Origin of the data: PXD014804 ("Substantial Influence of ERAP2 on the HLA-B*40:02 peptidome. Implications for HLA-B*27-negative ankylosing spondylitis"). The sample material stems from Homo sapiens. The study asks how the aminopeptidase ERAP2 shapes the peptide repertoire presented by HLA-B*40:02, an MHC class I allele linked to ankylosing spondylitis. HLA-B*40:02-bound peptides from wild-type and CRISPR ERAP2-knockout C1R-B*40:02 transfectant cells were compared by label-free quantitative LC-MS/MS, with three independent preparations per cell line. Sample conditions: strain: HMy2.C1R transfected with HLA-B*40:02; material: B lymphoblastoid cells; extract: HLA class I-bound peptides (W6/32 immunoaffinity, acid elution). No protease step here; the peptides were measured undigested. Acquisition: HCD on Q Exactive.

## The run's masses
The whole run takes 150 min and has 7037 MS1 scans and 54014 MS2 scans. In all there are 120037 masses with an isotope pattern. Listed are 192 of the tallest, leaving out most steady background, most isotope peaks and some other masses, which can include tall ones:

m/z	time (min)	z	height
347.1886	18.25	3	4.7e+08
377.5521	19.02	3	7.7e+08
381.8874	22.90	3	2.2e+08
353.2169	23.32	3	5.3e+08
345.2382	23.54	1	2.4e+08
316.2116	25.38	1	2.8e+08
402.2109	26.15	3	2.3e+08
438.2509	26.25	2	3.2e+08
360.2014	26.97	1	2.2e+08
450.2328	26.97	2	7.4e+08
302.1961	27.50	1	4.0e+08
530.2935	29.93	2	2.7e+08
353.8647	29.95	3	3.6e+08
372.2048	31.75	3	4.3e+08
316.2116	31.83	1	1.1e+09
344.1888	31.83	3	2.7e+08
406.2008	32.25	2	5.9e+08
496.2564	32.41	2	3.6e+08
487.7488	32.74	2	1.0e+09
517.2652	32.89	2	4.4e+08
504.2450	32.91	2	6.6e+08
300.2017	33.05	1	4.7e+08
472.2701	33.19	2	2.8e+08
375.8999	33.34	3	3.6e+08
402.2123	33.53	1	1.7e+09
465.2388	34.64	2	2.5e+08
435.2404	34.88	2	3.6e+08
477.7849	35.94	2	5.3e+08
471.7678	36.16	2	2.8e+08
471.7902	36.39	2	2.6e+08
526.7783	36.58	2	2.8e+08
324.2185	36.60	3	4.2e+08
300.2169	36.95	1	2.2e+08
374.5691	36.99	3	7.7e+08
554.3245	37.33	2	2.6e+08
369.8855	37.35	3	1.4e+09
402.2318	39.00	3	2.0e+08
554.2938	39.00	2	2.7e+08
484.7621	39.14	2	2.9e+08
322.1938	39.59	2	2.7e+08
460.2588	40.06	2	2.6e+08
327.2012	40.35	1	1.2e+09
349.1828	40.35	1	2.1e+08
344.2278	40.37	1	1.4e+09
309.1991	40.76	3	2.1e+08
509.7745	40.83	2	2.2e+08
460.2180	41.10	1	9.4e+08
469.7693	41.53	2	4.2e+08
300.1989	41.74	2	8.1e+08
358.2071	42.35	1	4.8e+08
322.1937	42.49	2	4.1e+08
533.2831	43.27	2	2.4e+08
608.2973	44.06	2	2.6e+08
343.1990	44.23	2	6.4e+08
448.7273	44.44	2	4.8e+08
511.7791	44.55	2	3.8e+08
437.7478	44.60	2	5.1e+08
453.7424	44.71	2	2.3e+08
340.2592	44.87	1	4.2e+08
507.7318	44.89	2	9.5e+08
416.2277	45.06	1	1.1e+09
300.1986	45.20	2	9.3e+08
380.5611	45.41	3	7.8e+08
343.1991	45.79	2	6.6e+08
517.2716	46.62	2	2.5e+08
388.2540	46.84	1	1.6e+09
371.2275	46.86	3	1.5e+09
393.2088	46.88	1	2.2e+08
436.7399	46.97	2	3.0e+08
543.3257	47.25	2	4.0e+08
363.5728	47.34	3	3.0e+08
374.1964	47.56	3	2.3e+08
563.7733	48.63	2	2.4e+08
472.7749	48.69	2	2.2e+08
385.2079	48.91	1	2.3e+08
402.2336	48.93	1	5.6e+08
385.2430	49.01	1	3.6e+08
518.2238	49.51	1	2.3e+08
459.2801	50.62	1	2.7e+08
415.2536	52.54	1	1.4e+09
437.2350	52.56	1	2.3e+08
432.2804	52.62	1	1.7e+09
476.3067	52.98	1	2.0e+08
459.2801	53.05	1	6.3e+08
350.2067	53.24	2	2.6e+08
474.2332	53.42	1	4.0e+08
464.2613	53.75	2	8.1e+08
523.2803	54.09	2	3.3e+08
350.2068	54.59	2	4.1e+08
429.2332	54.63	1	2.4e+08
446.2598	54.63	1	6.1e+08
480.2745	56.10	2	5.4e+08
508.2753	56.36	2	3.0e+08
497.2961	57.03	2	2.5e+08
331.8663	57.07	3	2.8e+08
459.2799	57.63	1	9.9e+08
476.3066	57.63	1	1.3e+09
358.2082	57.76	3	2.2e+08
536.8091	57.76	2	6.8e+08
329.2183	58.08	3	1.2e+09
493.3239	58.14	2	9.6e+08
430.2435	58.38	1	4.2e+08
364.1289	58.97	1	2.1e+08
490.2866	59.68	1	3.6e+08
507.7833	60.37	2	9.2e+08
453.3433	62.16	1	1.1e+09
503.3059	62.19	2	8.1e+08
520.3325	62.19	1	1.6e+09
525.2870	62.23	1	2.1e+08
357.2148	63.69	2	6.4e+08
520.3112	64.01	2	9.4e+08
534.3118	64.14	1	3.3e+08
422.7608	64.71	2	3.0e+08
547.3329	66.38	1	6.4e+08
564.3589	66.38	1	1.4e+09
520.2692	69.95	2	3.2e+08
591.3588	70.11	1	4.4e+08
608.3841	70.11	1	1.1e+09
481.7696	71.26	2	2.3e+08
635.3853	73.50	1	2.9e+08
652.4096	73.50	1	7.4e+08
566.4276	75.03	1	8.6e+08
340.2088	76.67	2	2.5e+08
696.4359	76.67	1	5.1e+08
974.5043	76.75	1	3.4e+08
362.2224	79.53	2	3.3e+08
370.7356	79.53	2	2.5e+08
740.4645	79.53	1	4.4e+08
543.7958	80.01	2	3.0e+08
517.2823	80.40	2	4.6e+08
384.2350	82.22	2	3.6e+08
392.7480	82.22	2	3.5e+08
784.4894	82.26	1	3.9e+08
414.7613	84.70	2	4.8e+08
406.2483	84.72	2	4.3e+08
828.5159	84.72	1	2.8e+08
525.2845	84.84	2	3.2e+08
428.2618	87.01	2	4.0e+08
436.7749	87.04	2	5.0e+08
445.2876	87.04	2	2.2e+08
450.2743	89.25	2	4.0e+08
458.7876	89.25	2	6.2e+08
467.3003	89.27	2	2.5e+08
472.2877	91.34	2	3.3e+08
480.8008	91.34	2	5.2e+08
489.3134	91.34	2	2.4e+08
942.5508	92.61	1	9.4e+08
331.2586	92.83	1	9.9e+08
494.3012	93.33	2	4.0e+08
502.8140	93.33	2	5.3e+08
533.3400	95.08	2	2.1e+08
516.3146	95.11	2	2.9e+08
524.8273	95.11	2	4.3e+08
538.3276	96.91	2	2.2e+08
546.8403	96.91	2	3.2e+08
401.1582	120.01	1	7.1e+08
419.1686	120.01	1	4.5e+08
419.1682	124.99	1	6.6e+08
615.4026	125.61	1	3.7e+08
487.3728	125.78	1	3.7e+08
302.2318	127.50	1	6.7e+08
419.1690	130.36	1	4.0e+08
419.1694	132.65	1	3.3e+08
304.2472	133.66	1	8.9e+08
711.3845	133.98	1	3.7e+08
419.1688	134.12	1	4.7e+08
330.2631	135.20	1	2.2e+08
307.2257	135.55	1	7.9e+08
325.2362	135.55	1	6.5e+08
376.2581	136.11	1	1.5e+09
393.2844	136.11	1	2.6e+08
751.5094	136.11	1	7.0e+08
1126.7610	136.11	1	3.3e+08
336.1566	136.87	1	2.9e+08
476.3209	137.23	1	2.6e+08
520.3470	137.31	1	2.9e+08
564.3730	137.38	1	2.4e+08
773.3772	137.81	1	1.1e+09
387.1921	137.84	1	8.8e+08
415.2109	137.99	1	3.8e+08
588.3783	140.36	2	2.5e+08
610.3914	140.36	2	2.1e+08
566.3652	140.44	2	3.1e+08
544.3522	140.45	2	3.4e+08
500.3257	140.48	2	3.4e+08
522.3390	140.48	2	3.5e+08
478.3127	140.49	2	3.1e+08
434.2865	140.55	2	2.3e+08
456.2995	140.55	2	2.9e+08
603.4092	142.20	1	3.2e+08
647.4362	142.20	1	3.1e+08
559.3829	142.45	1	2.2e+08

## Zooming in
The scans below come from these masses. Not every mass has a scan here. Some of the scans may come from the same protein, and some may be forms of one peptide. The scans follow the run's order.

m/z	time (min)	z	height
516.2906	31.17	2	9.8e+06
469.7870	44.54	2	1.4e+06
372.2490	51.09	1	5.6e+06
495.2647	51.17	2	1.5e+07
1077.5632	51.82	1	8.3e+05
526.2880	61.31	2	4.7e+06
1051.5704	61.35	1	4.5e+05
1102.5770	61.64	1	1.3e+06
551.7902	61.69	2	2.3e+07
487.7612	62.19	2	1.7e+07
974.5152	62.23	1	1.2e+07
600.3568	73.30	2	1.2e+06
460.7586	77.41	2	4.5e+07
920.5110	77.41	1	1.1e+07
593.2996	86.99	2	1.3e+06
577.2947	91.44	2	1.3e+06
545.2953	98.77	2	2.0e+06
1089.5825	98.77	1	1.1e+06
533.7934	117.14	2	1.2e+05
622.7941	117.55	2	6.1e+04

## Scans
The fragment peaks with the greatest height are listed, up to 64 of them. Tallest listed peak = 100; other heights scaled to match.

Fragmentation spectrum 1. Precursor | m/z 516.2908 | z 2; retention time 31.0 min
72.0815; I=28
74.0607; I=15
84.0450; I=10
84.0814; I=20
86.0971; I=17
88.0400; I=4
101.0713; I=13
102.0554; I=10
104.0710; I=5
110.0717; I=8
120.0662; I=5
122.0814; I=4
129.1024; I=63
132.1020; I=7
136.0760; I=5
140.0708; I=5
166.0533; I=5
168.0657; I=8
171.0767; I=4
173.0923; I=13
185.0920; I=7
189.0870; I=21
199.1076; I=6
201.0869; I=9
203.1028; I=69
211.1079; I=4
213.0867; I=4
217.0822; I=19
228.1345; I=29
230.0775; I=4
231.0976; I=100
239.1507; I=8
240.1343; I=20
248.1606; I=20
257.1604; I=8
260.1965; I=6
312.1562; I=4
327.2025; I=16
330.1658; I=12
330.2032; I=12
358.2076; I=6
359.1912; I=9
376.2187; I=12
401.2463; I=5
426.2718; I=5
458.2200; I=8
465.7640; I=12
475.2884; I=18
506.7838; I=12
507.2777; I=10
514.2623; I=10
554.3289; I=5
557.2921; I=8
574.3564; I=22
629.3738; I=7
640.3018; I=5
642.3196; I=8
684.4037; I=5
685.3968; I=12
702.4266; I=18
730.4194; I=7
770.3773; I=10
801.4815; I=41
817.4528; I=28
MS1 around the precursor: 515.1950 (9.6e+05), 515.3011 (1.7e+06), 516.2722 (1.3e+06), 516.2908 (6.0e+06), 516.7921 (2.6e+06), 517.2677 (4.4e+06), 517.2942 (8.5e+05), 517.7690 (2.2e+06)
Ions assigned: 120.0662 [y1+], 248.1606 [y2+], 376.2187 [y3+], 475.2884 [y4+], 574.3564 [y5+], 801.4815 [y7+], 401.2463 [y7++], 465.7640 [y8++], 231.0976 [b2+], 330.1658 [b3+], 458.2200 [b4+], 557.2921 [b5+], 102.0554 [y1-H2O+], 358.2076 [y3-H2O+], 359.1912 [y3-NH3+], 684.4037 [y6-H2O+], 685.3968 [y6-NH3+], 213.0867 [b2-H2O+], 312.1562 [b3-H2O+], 74.0607 [a1+], 203.1028 [a2+], 228.1345 [internal-VQ], 257.1604 [internal-QK], 327.2025 [internal-VQV], 426.2718 [internal-VQVV], 72.0815 [imm(V)], 84.0450 [imm(E-H2O)], 84.0814 [imm(K-NH3)], 101.0713 [imm(Q)]
Sequences that fit:
- TEVQVVQKT (firm, 99%)

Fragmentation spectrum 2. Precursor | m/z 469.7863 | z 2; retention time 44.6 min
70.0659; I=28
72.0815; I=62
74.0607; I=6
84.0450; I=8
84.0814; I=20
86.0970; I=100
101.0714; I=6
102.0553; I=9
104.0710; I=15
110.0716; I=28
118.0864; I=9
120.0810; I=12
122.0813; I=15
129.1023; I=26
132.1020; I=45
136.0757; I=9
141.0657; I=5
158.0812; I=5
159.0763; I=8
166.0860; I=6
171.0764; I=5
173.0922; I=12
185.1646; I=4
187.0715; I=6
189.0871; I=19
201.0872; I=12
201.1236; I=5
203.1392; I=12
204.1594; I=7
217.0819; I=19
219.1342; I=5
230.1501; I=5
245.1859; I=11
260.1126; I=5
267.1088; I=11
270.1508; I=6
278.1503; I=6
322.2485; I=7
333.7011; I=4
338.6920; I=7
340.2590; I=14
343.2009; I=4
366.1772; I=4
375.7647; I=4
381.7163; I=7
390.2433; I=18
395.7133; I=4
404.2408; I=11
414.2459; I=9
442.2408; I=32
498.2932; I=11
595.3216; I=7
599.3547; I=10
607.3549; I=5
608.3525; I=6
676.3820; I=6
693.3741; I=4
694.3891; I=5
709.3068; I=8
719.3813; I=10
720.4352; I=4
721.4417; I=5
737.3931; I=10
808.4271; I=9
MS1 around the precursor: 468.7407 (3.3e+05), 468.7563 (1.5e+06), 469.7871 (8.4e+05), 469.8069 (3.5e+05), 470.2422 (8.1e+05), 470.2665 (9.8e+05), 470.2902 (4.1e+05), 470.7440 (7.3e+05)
Ions assigned: 132.1020 [y1+], 245.1859 [y2+], 267.1088 [b2+], 366.1772 [b3+], 595.3216 [b5+], 694.3891 [b6+], 404.2408 [b7++], 676.3820 [b6-H2O+], 338.6920 [b6-H2O++], 72.0815 [imm(V)], 74.0607 [imm(T)], 84.0450 [imm(E-H2O)], 84.0814 [imm(K-NH3)], 86.0970 [imm(L/I)], 102.0553 [imm(E)], 110.0716 [imm(H)]
Sequences that fit:
- HEVTKVLL (firm, 99%)

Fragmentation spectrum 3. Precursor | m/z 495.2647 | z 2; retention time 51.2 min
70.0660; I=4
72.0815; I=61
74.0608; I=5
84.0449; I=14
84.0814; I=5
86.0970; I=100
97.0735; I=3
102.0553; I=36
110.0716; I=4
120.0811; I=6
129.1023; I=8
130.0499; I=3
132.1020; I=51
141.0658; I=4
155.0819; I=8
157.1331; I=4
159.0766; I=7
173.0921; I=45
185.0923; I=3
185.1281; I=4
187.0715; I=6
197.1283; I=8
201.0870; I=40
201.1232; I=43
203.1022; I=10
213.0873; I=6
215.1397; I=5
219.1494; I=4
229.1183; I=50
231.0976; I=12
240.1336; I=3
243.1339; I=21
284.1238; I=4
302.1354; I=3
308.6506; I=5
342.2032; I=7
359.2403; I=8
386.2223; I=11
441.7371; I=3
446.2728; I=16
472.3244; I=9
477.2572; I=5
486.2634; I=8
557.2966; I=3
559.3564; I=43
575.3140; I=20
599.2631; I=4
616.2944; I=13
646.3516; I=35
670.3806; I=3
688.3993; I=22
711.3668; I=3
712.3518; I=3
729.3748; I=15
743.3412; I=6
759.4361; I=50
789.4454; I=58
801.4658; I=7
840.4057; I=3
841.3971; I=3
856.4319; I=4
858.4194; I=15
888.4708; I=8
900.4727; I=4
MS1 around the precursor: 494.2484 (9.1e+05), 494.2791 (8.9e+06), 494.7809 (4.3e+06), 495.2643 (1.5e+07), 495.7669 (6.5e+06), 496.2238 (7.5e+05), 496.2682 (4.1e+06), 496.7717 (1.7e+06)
Ions assigned: 132.1020 [y1+], 359.2403 [y3+], 472.3244 [y4+], 559.3564 [y5+], 688.3993 [y6+], 789.4454 [y7+], 201.0870 [b2+], 302.1354 [b3+], 185.1281 [y2-H2O+], 386.2223 [y7-H2O++], 900.4727 [y8-H2O+], 284.1238 [b3-H2O+], 173.0921 [a2+], 486.2634 [p-H2O++], 201.1232 [internal-SL], 74.0608 [imm(T)], 84.0449 [imm(E-H2O)], 86.0970 [imm(L/I)], 102.0553 [imm(E)]
Sequences that fit:
- AETESLRAL (firm, 99%)
Probable co-eluting peptide: TEAKDALEL/2 at m/z 495.26, with 231.0976 [b2+], 616.2944 [b6+], 729.3748 [b7+], 858.4194 [b8+], 888.4708 [y8+]

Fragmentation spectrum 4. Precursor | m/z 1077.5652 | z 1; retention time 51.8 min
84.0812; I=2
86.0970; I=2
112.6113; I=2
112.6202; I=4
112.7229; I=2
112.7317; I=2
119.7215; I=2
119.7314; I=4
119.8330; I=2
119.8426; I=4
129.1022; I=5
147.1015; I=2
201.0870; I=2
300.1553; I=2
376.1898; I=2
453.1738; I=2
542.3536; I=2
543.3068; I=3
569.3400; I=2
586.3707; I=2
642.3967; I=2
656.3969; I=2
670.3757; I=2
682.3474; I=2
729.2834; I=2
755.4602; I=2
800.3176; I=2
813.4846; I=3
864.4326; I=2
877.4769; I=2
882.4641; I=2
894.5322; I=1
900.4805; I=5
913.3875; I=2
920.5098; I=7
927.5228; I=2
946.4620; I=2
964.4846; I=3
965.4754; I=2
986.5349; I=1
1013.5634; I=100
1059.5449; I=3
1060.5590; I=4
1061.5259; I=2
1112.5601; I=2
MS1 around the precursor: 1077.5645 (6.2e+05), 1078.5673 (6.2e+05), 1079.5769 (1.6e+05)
Ions assigned: 877.4769 [y7+], 201.0870 [b2+], 300.1553 [b3+], 569.3400 [b5+], 670.3757 [b6+], 946.4620 [b8+], 813.4846 [y7-CH4SO+], 882.4641 [b8-CH4SO+], 1013.5634 [p-CH4SO+], 1059.5449 [p-H2O+], 86.0970 [imm(L/I)]
Sequences that fit:
- AEVLRTM(+15.99)EL (good, 90%)

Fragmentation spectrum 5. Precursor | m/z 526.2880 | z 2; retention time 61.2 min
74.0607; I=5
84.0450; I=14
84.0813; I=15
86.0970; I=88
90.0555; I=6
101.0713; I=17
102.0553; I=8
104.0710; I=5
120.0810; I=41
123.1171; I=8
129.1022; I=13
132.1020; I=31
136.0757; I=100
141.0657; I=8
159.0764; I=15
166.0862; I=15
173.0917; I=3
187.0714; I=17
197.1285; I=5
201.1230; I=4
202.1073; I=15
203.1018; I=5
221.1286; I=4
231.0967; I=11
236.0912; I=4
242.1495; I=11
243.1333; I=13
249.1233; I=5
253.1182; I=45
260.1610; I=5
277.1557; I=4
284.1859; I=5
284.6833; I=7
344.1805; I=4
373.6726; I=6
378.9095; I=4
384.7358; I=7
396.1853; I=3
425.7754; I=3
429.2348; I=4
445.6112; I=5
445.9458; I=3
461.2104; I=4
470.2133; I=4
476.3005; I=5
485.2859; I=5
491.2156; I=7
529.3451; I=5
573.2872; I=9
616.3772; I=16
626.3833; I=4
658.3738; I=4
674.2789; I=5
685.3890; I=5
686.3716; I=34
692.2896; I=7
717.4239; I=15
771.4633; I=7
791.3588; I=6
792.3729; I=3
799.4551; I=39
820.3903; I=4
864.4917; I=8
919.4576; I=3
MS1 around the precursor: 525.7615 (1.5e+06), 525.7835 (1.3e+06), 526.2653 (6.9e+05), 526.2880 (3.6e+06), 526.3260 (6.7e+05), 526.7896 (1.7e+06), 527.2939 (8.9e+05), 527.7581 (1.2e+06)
Ions assigned: 90.0555 [y1+], 253.1182 [y2+], 573.2872 [b5+], 686.3716 [b6+], 799.4551 [b7+], 658.3738 [a6+], 771.4633 [a7+], 277.1557 [internal-IY], 429.2348 [internal-SEVL], 84.0450 [imm(E-H2O)], 84.0813 [imm(K-NH3)], 86.0970 [imm(L/I)], 102.0553 [imm(E)], 136.0757 [imm(Y)]
Sequences that fit:
- KESEVLIYA (good, 95%)

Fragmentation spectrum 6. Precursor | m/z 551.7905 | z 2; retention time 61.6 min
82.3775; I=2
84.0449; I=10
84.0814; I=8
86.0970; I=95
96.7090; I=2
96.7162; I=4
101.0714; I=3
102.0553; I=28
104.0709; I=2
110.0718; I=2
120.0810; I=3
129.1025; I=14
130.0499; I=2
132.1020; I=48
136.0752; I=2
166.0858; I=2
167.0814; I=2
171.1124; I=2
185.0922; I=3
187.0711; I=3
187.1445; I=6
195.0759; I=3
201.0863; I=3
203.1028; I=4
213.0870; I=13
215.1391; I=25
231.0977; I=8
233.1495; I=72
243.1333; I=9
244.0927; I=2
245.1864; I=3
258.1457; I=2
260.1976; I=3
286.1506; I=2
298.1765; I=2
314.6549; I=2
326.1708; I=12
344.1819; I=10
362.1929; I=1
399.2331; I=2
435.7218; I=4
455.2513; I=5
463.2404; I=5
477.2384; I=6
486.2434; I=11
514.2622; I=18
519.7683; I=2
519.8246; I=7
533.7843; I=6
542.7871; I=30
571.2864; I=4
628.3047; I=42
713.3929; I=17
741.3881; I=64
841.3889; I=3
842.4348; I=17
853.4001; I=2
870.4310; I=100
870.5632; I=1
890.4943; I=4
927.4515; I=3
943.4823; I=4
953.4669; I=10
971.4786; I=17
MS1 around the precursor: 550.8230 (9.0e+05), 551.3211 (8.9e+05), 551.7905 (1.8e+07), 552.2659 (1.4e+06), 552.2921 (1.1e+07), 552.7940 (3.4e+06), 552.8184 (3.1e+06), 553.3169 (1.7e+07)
Ions assigned: 132.1020 [y1+], 233.1495 [y2+], 362.1929 [y3+], 286.1506 [b2+], 399.2331 [b3+], 514.2622 [b4+], 571.2864 [b5+], 628.3047 [b6+], 314.6549 [b6++], 741.3881 [b7+], 870.4310 [b8+], 435.7218 [b8++], 971.4786 [b9+], 486.2434 [b9++], 215.1391 [y2-H2O+], 344.1819 [y3-H2O+], 853.4001 [b8-NH3+], 953.4669 [b9-H2O+], 477.2384 [b9-H2O++], 713.3929 [a7+], 842.4348 [a8+], 943.4823 [a9+], 542.7871 [p-H2O++], 171.1124 [internal-GL], 203.1028 [internal-ET-CO], 213.0870 [internal-ET-H2O], 231.0977 [internal-ET], 243.1333 [internal-EI], 84.0449 [imm(E-H2O)], 86.0970 [imm(L/I)], 102.0553 [imm(E)]
Sequences that fit:
- REIDGGLETL (firm, 99%)

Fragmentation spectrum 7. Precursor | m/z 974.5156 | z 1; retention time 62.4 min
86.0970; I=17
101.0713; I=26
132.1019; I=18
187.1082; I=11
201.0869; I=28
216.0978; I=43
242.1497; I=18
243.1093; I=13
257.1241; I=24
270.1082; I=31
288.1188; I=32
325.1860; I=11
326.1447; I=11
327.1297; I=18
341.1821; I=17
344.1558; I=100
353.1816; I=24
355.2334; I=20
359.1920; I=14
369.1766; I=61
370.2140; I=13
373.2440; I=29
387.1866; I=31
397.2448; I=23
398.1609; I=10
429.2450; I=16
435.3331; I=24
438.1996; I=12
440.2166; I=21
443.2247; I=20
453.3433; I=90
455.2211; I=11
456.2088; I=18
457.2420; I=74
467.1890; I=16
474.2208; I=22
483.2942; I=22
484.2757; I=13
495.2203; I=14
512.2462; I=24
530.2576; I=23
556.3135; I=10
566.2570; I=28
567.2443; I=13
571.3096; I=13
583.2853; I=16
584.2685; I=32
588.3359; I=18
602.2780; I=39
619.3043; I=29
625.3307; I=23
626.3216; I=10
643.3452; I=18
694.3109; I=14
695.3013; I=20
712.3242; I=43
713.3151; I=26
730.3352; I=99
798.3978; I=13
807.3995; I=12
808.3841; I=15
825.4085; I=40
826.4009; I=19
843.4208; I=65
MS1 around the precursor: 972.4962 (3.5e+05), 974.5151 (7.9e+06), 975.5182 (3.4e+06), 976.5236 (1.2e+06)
Ions assigned: 132.1019 [y1+], 373.2440 [y3+], 588.3359 [y5+], 201.0869 [b2+], 288.1188 [b3+], 387.1866 [b4+], 474.2208 [b5+], 602.2780 [b6+], 730.3352 [b7+], 843.4208 [b8+], 355.2334 [y3-H2O+], 483.2942 [y4-H2O+], 484.2757 [y4-NH3+], 571.3096 [y5-NH3+], 369.1766 [b4-H2O+], 456.2088 [b5-H2O+], 584.2685 [b6-H2O+], 712.3242 [b7-H2O+], 713.3151 [b7-NH3+], 825.4085 [b8-H2O+], 826.4009 [b8-NH3+], 359.1920 [a4+], 326.1447 [internal-SQQ-H2O], 344.1558 [internal-SQQ], 443.2247 [internal-VSQQ], 457.2420 [internal-SQQI], 86.0970 [imm(L/I)], 101.0713 [imm(Q)]
Sequences that fit:
- AESVSQQIL (firm, 99%)

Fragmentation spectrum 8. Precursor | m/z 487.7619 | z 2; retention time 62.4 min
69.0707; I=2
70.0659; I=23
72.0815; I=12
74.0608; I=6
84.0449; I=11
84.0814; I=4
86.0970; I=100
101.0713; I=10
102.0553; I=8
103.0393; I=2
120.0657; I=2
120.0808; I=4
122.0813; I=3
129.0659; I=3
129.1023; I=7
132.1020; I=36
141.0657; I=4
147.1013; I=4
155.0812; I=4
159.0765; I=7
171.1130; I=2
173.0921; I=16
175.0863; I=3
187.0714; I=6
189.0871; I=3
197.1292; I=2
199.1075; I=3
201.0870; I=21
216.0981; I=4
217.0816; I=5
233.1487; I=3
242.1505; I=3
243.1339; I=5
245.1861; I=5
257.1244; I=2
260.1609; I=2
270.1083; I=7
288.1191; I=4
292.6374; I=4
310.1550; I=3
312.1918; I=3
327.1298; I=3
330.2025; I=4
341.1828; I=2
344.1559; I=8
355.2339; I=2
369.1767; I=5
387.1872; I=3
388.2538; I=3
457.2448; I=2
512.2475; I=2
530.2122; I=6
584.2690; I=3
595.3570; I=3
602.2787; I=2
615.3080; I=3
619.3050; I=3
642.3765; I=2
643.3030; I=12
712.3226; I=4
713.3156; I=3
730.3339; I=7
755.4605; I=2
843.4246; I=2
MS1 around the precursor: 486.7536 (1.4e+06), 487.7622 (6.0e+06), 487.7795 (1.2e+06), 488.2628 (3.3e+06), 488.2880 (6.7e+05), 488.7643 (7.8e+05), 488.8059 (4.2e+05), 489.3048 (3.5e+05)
Same neutral mass as scan 7, at another charge and at about the same time. Recurring here: that scan's b2+, b3+, b4+, b6+, b7+, b8+ and y1+.
Ions assigned: 132.1020 [y1+], 245.1861 [y2+], 201.0870 [b2+], 288.1191 [b3+], 387.1872 [b4+], 602.2787 [b6+], 730.3339 [b7+], 843.4246 [b8+], 355.2339 [y3-H2O+], 270.1083 [b3-H2O+], 369.1767 [b4-H2O+], 584.2690 [b6-H2O+], 712.3226 [b7-H2O+], 713.3156 [b7-NH3+], 173.0921 [a2+], 189.0871 [internal-ES-CO], 216.0981 [internal-SQ], 217.0816 [internal-ES], 242.1505 [internal-QI], 257.1244 [internal-QQ], 344.1559 [internal-SQQ], 72.0815 [imm(V)], 84.0449 [imm(E-H2O)], 86.0970 [imm(L/I)], 101.0713 [imm(Q)], 102.0553 [imm(E)]
Sequences that fit:
- AESVSQQIL (firm, 99%)

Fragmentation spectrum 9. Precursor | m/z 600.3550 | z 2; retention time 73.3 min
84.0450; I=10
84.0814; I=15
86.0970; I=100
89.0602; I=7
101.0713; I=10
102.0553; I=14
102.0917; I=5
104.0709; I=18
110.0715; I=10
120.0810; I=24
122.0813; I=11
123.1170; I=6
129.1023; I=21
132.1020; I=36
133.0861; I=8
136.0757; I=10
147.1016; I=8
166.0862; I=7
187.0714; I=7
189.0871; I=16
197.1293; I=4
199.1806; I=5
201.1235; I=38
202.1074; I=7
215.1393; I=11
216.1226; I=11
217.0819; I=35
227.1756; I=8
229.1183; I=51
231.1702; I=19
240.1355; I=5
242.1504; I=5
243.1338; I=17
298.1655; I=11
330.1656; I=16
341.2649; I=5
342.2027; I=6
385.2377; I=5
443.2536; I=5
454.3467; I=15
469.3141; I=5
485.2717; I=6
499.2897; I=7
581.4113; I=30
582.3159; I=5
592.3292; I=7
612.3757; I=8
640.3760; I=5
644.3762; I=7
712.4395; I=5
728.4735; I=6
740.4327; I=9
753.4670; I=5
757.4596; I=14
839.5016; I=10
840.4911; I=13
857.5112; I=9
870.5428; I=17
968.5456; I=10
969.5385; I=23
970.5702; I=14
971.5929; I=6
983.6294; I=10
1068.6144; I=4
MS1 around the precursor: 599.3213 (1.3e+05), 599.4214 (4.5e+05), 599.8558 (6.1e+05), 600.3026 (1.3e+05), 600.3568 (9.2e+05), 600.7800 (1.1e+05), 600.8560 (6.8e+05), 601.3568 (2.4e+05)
Ions assigned: 132.1020 [y1+], 231.1702 [y2+], 644.3762 [y5+], 757.4596 [y6+], 870.5428 [y7+], 983.6294 [y8+], 217.0819 [b2+], 330.1656 [b3+], 443.2536 [b4+], 712.4395 [b6+], 840.4911 [b7+], 969.5385 [b8+], 485.2717 [b8++], 1068.6144 [b9+], 342.2027 [y3-H2O+], 740.4327 [y6-NH3+], 189.0871 [a2+], 84.0450 [imm(E-H2O)], 86.0970 [imm(L/I)], 101.0713 [imm(Q)], 102.0553 [imm(E)]
Sequences that fit:
- SEIILRQEVL (firm, 99%)

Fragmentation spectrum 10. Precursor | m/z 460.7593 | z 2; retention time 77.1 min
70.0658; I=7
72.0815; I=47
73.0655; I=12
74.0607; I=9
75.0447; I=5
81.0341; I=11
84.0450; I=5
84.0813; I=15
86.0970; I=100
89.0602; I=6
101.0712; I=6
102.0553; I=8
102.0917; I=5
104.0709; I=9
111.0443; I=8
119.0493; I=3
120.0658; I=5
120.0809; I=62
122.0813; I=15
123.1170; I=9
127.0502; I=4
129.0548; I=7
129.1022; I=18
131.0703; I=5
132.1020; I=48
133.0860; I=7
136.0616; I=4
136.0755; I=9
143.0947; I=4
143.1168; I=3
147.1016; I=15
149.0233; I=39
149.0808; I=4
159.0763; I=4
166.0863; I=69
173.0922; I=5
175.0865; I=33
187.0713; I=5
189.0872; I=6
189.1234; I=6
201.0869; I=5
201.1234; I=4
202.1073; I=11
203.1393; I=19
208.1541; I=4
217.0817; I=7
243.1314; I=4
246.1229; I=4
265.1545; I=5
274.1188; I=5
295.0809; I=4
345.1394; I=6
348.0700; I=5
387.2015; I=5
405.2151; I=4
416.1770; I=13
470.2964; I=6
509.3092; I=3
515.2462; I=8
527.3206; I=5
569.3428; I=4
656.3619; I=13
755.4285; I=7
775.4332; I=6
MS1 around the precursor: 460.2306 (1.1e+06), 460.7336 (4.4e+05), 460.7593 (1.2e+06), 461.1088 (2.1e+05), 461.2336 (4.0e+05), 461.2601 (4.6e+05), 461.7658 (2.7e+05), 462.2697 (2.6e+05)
Ions assigned: 166.0863 [y1+], 265.1545 [y2+], 527.3206 [b5+], 656.3619 [b6+], 755.4285 [b7+], 509.3092 [b5-H2O+], 470.2964 [internal-DIKI], 72.0815 [imm(V)], 84.0450 [imm(E-H2O)], 84.0813 [imm(K-NH3)], 86.0970 [imm(L/I)], 102.0553 [imm(E)], 120.0809 [imm(F)]
Sequences that fit:
- GDIKIEVF (fair, 80%)
- something unlisted (speculative, 20%)

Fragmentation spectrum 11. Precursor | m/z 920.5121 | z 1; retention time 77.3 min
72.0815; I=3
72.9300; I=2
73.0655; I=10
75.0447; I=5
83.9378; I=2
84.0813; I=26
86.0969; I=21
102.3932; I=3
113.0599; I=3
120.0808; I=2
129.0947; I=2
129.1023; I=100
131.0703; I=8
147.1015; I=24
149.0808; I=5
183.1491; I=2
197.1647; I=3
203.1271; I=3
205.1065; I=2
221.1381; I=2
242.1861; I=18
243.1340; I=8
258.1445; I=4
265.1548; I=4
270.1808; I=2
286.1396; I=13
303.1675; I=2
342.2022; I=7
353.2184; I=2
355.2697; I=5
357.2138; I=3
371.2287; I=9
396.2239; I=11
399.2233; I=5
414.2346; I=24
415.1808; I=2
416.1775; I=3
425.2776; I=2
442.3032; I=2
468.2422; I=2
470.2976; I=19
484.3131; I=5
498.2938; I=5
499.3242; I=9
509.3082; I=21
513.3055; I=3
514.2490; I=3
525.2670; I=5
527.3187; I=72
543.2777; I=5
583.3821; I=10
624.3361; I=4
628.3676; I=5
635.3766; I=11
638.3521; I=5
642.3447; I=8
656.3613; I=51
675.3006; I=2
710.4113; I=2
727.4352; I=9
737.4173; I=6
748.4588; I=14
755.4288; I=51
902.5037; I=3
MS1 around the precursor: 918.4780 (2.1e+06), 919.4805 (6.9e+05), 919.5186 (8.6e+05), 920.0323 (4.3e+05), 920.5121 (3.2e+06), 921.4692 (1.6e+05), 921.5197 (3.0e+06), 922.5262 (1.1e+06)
Ions assigned: 265.1548 [y2+], 635.3766 [y5+], 748.4588 [y6+], 286.1396 [b3+], 414.2346 [b4+], 527.3187 [b5+], 656.3613 [b6+], 755.4288 [b7+], 396.2239 [b4-H2O+], 509.3082 [b5-H2O+], 638.3521 [b6-H2O+], 737.4173 [b7-H2O+], 258.1445 [a3+], 499.3242 [a5+], 628.3676 [a6+], 727.4352 [a7+], 902.5037 [p-H2O+], 242.1861 [internal-IK], 243.1340 [internal-IE], 342.2022 [internal-IEV], 353.2184 [internal-KIE-H2O], 355.2697 [internal-IKI], 357.2138 [internal-DIK], 371.2287 [internal-KIE], 470.2976 [internal-DIKI], 484.3131 [internal-IKIE], 72.0815 [imm(V)], 84.0813 [imm(K-NH3)], 86.0969 [imm(L/I)], 120.0808 [imm(F)]
Sequences that fit:
- GDIKIEVF (firm, 99%)

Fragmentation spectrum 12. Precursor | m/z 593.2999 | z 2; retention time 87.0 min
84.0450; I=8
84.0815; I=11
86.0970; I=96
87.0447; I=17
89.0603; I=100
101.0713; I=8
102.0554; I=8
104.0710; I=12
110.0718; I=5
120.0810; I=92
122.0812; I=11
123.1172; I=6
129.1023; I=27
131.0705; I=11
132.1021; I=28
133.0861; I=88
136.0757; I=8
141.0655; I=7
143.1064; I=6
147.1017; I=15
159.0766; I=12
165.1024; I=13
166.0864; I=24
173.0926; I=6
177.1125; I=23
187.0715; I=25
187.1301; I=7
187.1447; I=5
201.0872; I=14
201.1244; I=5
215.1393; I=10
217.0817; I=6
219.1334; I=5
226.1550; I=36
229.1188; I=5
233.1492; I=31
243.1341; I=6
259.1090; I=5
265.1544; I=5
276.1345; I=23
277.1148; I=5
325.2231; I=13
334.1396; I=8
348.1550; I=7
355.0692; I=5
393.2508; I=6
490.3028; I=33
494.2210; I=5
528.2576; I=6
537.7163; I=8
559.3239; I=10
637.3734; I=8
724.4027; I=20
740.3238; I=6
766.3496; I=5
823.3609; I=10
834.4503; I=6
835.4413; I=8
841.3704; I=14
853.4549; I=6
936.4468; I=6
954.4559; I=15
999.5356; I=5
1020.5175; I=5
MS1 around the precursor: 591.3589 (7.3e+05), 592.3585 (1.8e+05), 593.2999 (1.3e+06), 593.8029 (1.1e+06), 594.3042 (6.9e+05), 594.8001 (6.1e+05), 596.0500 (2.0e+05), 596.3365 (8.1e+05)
Ions assigned: 166.0864 [y1+], 265.1544 [y2+], 393.2508 [y3+], 490.3028 [y4+], 637.3734 [y5+], 724.4027 [y6+], 999.5356 [y8+], 187.0715 [b2+], 334.1396 [b3+], 1020.5175 [b9+], 834.4503 [y7-H2O+], 835.4413 [y7-NH3+], 159.0766 [a2+], 325.2231 [internal-PKV], 84.0450 [imm(E-H2O)], 84.0815 [imm(K-NH3)], 101.0713 [imm(Q)], 102.0554 [imm(E)], 120.0810 [imm(F)]
Sequences that fit:
- GEFQSFPKVF (firm, 99%)

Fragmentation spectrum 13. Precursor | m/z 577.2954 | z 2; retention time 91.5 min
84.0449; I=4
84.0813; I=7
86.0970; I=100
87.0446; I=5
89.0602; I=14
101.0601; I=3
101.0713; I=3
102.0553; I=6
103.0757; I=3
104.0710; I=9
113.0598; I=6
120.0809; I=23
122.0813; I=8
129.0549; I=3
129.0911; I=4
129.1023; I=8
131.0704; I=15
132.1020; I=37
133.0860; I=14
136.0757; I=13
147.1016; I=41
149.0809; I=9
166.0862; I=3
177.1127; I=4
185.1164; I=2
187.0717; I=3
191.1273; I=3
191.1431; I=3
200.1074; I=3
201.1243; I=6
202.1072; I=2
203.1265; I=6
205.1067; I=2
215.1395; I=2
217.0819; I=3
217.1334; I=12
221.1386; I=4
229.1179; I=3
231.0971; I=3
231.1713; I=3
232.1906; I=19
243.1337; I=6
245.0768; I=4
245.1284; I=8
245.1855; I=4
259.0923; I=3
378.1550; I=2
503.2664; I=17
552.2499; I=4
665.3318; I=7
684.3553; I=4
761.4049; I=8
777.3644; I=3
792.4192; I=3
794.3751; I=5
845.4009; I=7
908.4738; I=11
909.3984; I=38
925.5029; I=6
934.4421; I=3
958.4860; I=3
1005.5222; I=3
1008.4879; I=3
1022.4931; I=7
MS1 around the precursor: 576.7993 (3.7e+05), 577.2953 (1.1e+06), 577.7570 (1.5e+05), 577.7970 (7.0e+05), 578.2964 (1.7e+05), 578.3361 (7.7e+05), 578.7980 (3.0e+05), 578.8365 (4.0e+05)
Ions assigned: 132.1020 [y1+], 245.1855 [y2+], 552.2499 [b4+], 665.3318 [b5+], 794.3751 [b6+], 909.3984 [b7+], 1022.4931 [b8+], 845.4009 [b7-CH4SO+], 958.4860 [b8-CH4SO+], 84.0449 [imm(E-H2O)], 84.0813 [imm(K-NH3)], 86.0970 [imm(L/I)], 102.0553 [imm(E)], 120.0809 [imm(F)]
Sequences that fit:
- KEM(+15.99)FLEDIL (firm, 99%)

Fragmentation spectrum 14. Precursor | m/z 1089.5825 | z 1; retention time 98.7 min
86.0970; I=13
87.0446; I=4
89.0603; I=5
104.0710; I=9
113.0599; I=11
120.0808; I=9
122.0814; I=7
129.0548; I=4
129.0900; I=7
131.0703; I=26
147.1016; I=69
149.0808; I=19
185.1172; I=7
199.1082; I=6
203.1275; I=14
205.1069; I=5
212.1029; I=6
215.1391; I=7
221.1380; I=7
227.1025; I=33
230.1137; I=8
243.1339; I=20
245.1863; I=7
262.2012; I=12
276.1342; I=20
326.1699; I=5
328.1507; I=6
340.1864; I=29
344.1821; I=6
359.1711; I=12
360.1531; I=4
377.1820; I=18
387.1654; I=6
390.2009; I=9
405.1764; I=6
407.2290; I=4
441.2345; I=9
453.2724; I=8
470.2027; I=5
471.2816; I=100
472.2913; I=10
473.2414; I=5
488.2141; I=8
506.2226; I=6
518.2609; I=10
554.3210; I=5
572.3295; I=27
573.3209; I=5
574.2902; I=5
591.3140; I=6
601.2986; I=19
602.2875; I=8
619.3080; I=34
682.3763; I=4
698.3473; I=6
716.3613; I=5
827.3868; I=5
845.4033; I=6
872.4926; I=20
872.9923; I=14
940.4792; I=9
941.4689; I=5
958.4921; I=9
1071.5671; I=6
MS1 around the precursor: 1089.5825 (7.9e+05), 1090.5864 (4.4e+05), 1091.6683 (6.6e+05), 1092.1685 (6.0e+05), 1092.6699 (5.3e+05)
Ions assigned: 245.1863 [y2+], 471.2816 [y4+], 572.3295 [y5+], 243.1339 [b2+], 390.2009 [b3+], 518.2609 [b4+], 619.3080 [b5+], 716.3613 [b6+], 845.4033 [b7+], 958.4921 [b8+], 453.2724 [y4-H2O+], 554.3210 [y5-H2O+], 682.3763 [y6-H2O+], 601.2986 [b5-H2O+], 602.2875 [b5-NH3+], 698.3473 [b6-H2O+], 827.3868 [b7-H2O+], 940.4792 [b8-H2O+], 941.4689 [b8-NH3+], 215.1391 [a2+], 591.3140 [a5+], 1071.5671 [p-H2O+], 199.1082 [internal-TP], 212.1029 [internal-QT-H2O], 227.1025 [internal-PE], 230.1137 [internal-QT], 276.1342 [internal-FQ], 328.1507 [internal-TPE], 340.1864 [internal-PEL], 359.1711 [internal-FQT-H2O], 377.1820 [internal-FQT], 387.1654 [internal-EFQ-H2O], 405.1764 [internal-EFQ], 441.2345 [internal-TPEL], 506.2226 [internal-EFQT], 86.0970 [imm(L/I)], 120.0808 [imm(F)]
Sequences that fit:
- LEFQTPELL (firm, 99%)

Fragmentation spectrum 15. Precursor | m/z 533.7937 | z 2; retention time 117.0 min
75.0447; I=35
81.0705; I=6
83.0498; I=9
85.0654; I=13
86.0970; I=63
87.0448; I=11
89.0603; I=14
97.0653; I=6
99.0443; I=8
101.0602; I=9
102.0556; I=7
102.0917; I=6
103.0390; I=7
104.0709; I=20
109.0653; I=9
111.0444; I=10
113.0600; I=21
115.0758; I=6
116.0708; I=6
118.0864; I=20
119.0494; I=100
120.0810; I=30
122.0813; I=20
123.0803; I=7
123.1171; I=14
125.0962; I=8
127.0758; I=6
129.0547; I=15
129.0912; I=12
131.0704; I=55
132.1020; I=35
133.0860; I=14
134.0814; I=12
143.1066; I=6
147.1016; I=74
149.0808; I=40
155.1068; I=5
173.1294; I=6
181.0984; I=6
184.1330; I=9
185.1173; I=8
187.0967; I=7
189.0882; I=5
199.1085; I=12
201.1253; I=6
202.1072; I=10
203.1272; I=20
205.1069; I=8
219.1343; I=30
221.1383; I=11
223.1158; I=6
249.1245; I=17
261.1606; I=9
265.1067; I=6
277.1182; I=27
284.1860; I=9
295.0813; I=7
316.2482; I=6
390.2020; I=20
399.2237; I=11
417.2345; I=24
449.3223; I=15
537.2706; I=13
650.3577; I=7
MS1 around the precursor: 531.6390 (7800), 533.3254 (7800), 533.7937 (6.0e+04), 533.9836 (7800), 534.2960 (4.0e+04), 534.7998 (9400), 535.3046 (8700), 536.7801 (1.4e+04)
Ions assigned: 132.1020 [y1+], 219.1343 [y2+], 417.2345 [y4+], 277.1182 [b2+], 390.2020 [b3+], 537.2706 [b4+], 650.3577 [b5+], 201.1253 [y2-H2O+], 399.2237 [y4-H2O+], 249.1245 [a2+], 86.0970 [imm(L/I)], 102.0556 [imm(E)], 120.0810 [imm(F)]
Sequences that fit:
- FEIFLPTSL (firm, 99%)

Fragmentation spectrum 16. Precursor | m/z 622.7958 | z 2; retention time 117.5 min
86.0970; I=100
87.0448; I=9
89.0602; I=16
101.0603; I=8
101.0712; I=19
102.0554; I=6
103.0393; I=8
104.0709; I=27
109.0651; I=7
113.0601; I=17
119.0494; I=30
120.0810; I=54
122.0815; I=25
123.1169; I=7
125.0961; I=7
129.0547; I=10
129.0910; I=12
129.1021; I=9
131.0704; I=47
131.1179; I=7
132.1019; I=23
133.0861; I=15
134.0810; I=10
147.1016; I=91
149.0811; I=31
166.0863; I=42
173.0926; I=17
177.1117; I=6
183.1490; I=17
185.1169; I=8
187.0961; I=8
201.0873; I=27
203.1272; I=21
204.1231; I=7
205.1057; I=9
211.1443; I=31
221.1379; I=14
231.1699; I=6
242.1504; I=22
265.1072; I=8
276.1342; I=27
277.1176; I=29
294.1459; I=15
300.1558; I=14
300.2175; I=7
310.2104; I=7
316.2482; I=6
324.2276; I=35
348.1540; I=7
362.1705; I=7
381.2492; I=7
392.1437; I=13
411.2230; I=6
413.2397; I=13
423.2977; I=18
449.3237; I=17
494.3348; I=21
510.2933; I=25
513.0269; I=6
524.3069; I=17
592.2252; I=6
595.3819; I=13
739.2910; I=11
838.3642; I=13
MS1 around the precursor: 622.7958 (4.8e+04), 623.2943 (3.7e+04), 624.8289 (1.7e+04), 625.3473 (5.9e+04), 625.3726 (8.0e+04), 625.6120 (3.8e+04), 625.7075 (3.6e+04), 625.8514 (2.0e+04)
Ions assigned: 166.0863 [y1+], 294.1459 [y2+], 201.0873 [b2+], 348.1540 [b3+], 592.2252 [b5+], 739.2910 [b6+], 838.3642 [b7+], 276.1342 [y2-H2O+], 277.1176 [y2-NH3+], 173.0926 [a2+], 362.1705 [internal-DFV], 392.1437 [internal-FED], 86.0970 [imm(L/I)], 101.0712 [imm(Q)], 102.0554 [imm(E)], 120.0810 [imm(F)]
Sequences that fit:
- AEFEDFVLQF (firm, 99%)

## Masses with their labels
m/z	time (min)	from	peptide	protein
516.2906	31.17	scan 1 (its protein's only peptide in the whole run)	TEVQVVQKT	IL3RA (rests on one peptide)
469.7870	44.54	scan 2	HEVTKVLL	GANAB
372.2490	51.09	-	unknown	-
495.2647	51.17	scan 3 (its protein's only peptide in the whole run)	AETESLRAL	BFSP2 (rests on one peptide)
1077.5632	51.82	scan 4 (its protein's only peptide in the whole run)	AEVLRTM(+15.99)EL	CHMP4A (rests on one peptide)
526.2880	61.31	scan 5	KESEVLIYA	PIGX
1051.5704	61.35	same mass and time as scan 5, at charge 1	KESEVLIYA	PIGX
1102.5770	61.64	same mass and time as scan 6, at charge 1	REIDGGLETL	ETFB
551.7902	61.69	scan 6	REIDGGLETL	ETFB
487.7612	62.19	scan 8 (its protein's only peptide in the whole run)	AESVSQQIL	RPS19BP1 (rests on one peptide)
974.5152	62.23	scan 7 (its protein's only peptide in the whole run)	AESVSQQIL	RPS19BP1 (rests on one peptide)
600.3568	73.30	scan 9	SEIILRQEVL	PIGX
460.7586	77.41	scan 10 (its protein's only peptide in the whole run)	GDIKIEVF (uncertain)	PPIL3, if the peptide is right (rests on one peptide)
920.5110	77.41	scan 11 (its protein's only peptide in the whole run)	GDIKIEVF	PPIL3 (rests on one peptide)
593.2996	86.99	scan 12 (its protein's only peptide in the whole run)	GEFQSFPKVF	SLC25A51 (or a close relative) (rests on one peptide)
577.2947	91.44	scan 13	KEM(+15.99)FLEDIL	YTHDC2
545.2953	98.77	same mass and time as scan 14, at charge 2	LEFQTPELL	YTHDC2
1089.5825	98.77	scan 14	LEFQTPELL	YTHDC2
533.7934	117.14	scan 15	FEIFLPTSL	PSME4
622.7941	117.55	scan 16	AEFEDFVLQF	PSME4

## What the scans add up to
- Scans 5 and 9: 2 peptides of GPI alpha-1,4-mannosyltransferase I, stabilizing subunit (PIGX, Q8TBF5). These scans cover residues 44-53 and 124-132 of its 258 residues.
- Scans 13 and 14: 2 peptides of 3'-5' RNA helicase YTHDC2 (YTHDC2, Q9H6S0). These scans cover residues 376-384 and 761-769 of its 1430 residues.
- Scans 15 and 16: 2 peptides of Proteasome activator complex subunit 4 (PSME4, Q14997). These scans cover residues 214-222 and 541-550 of its 1843 residues.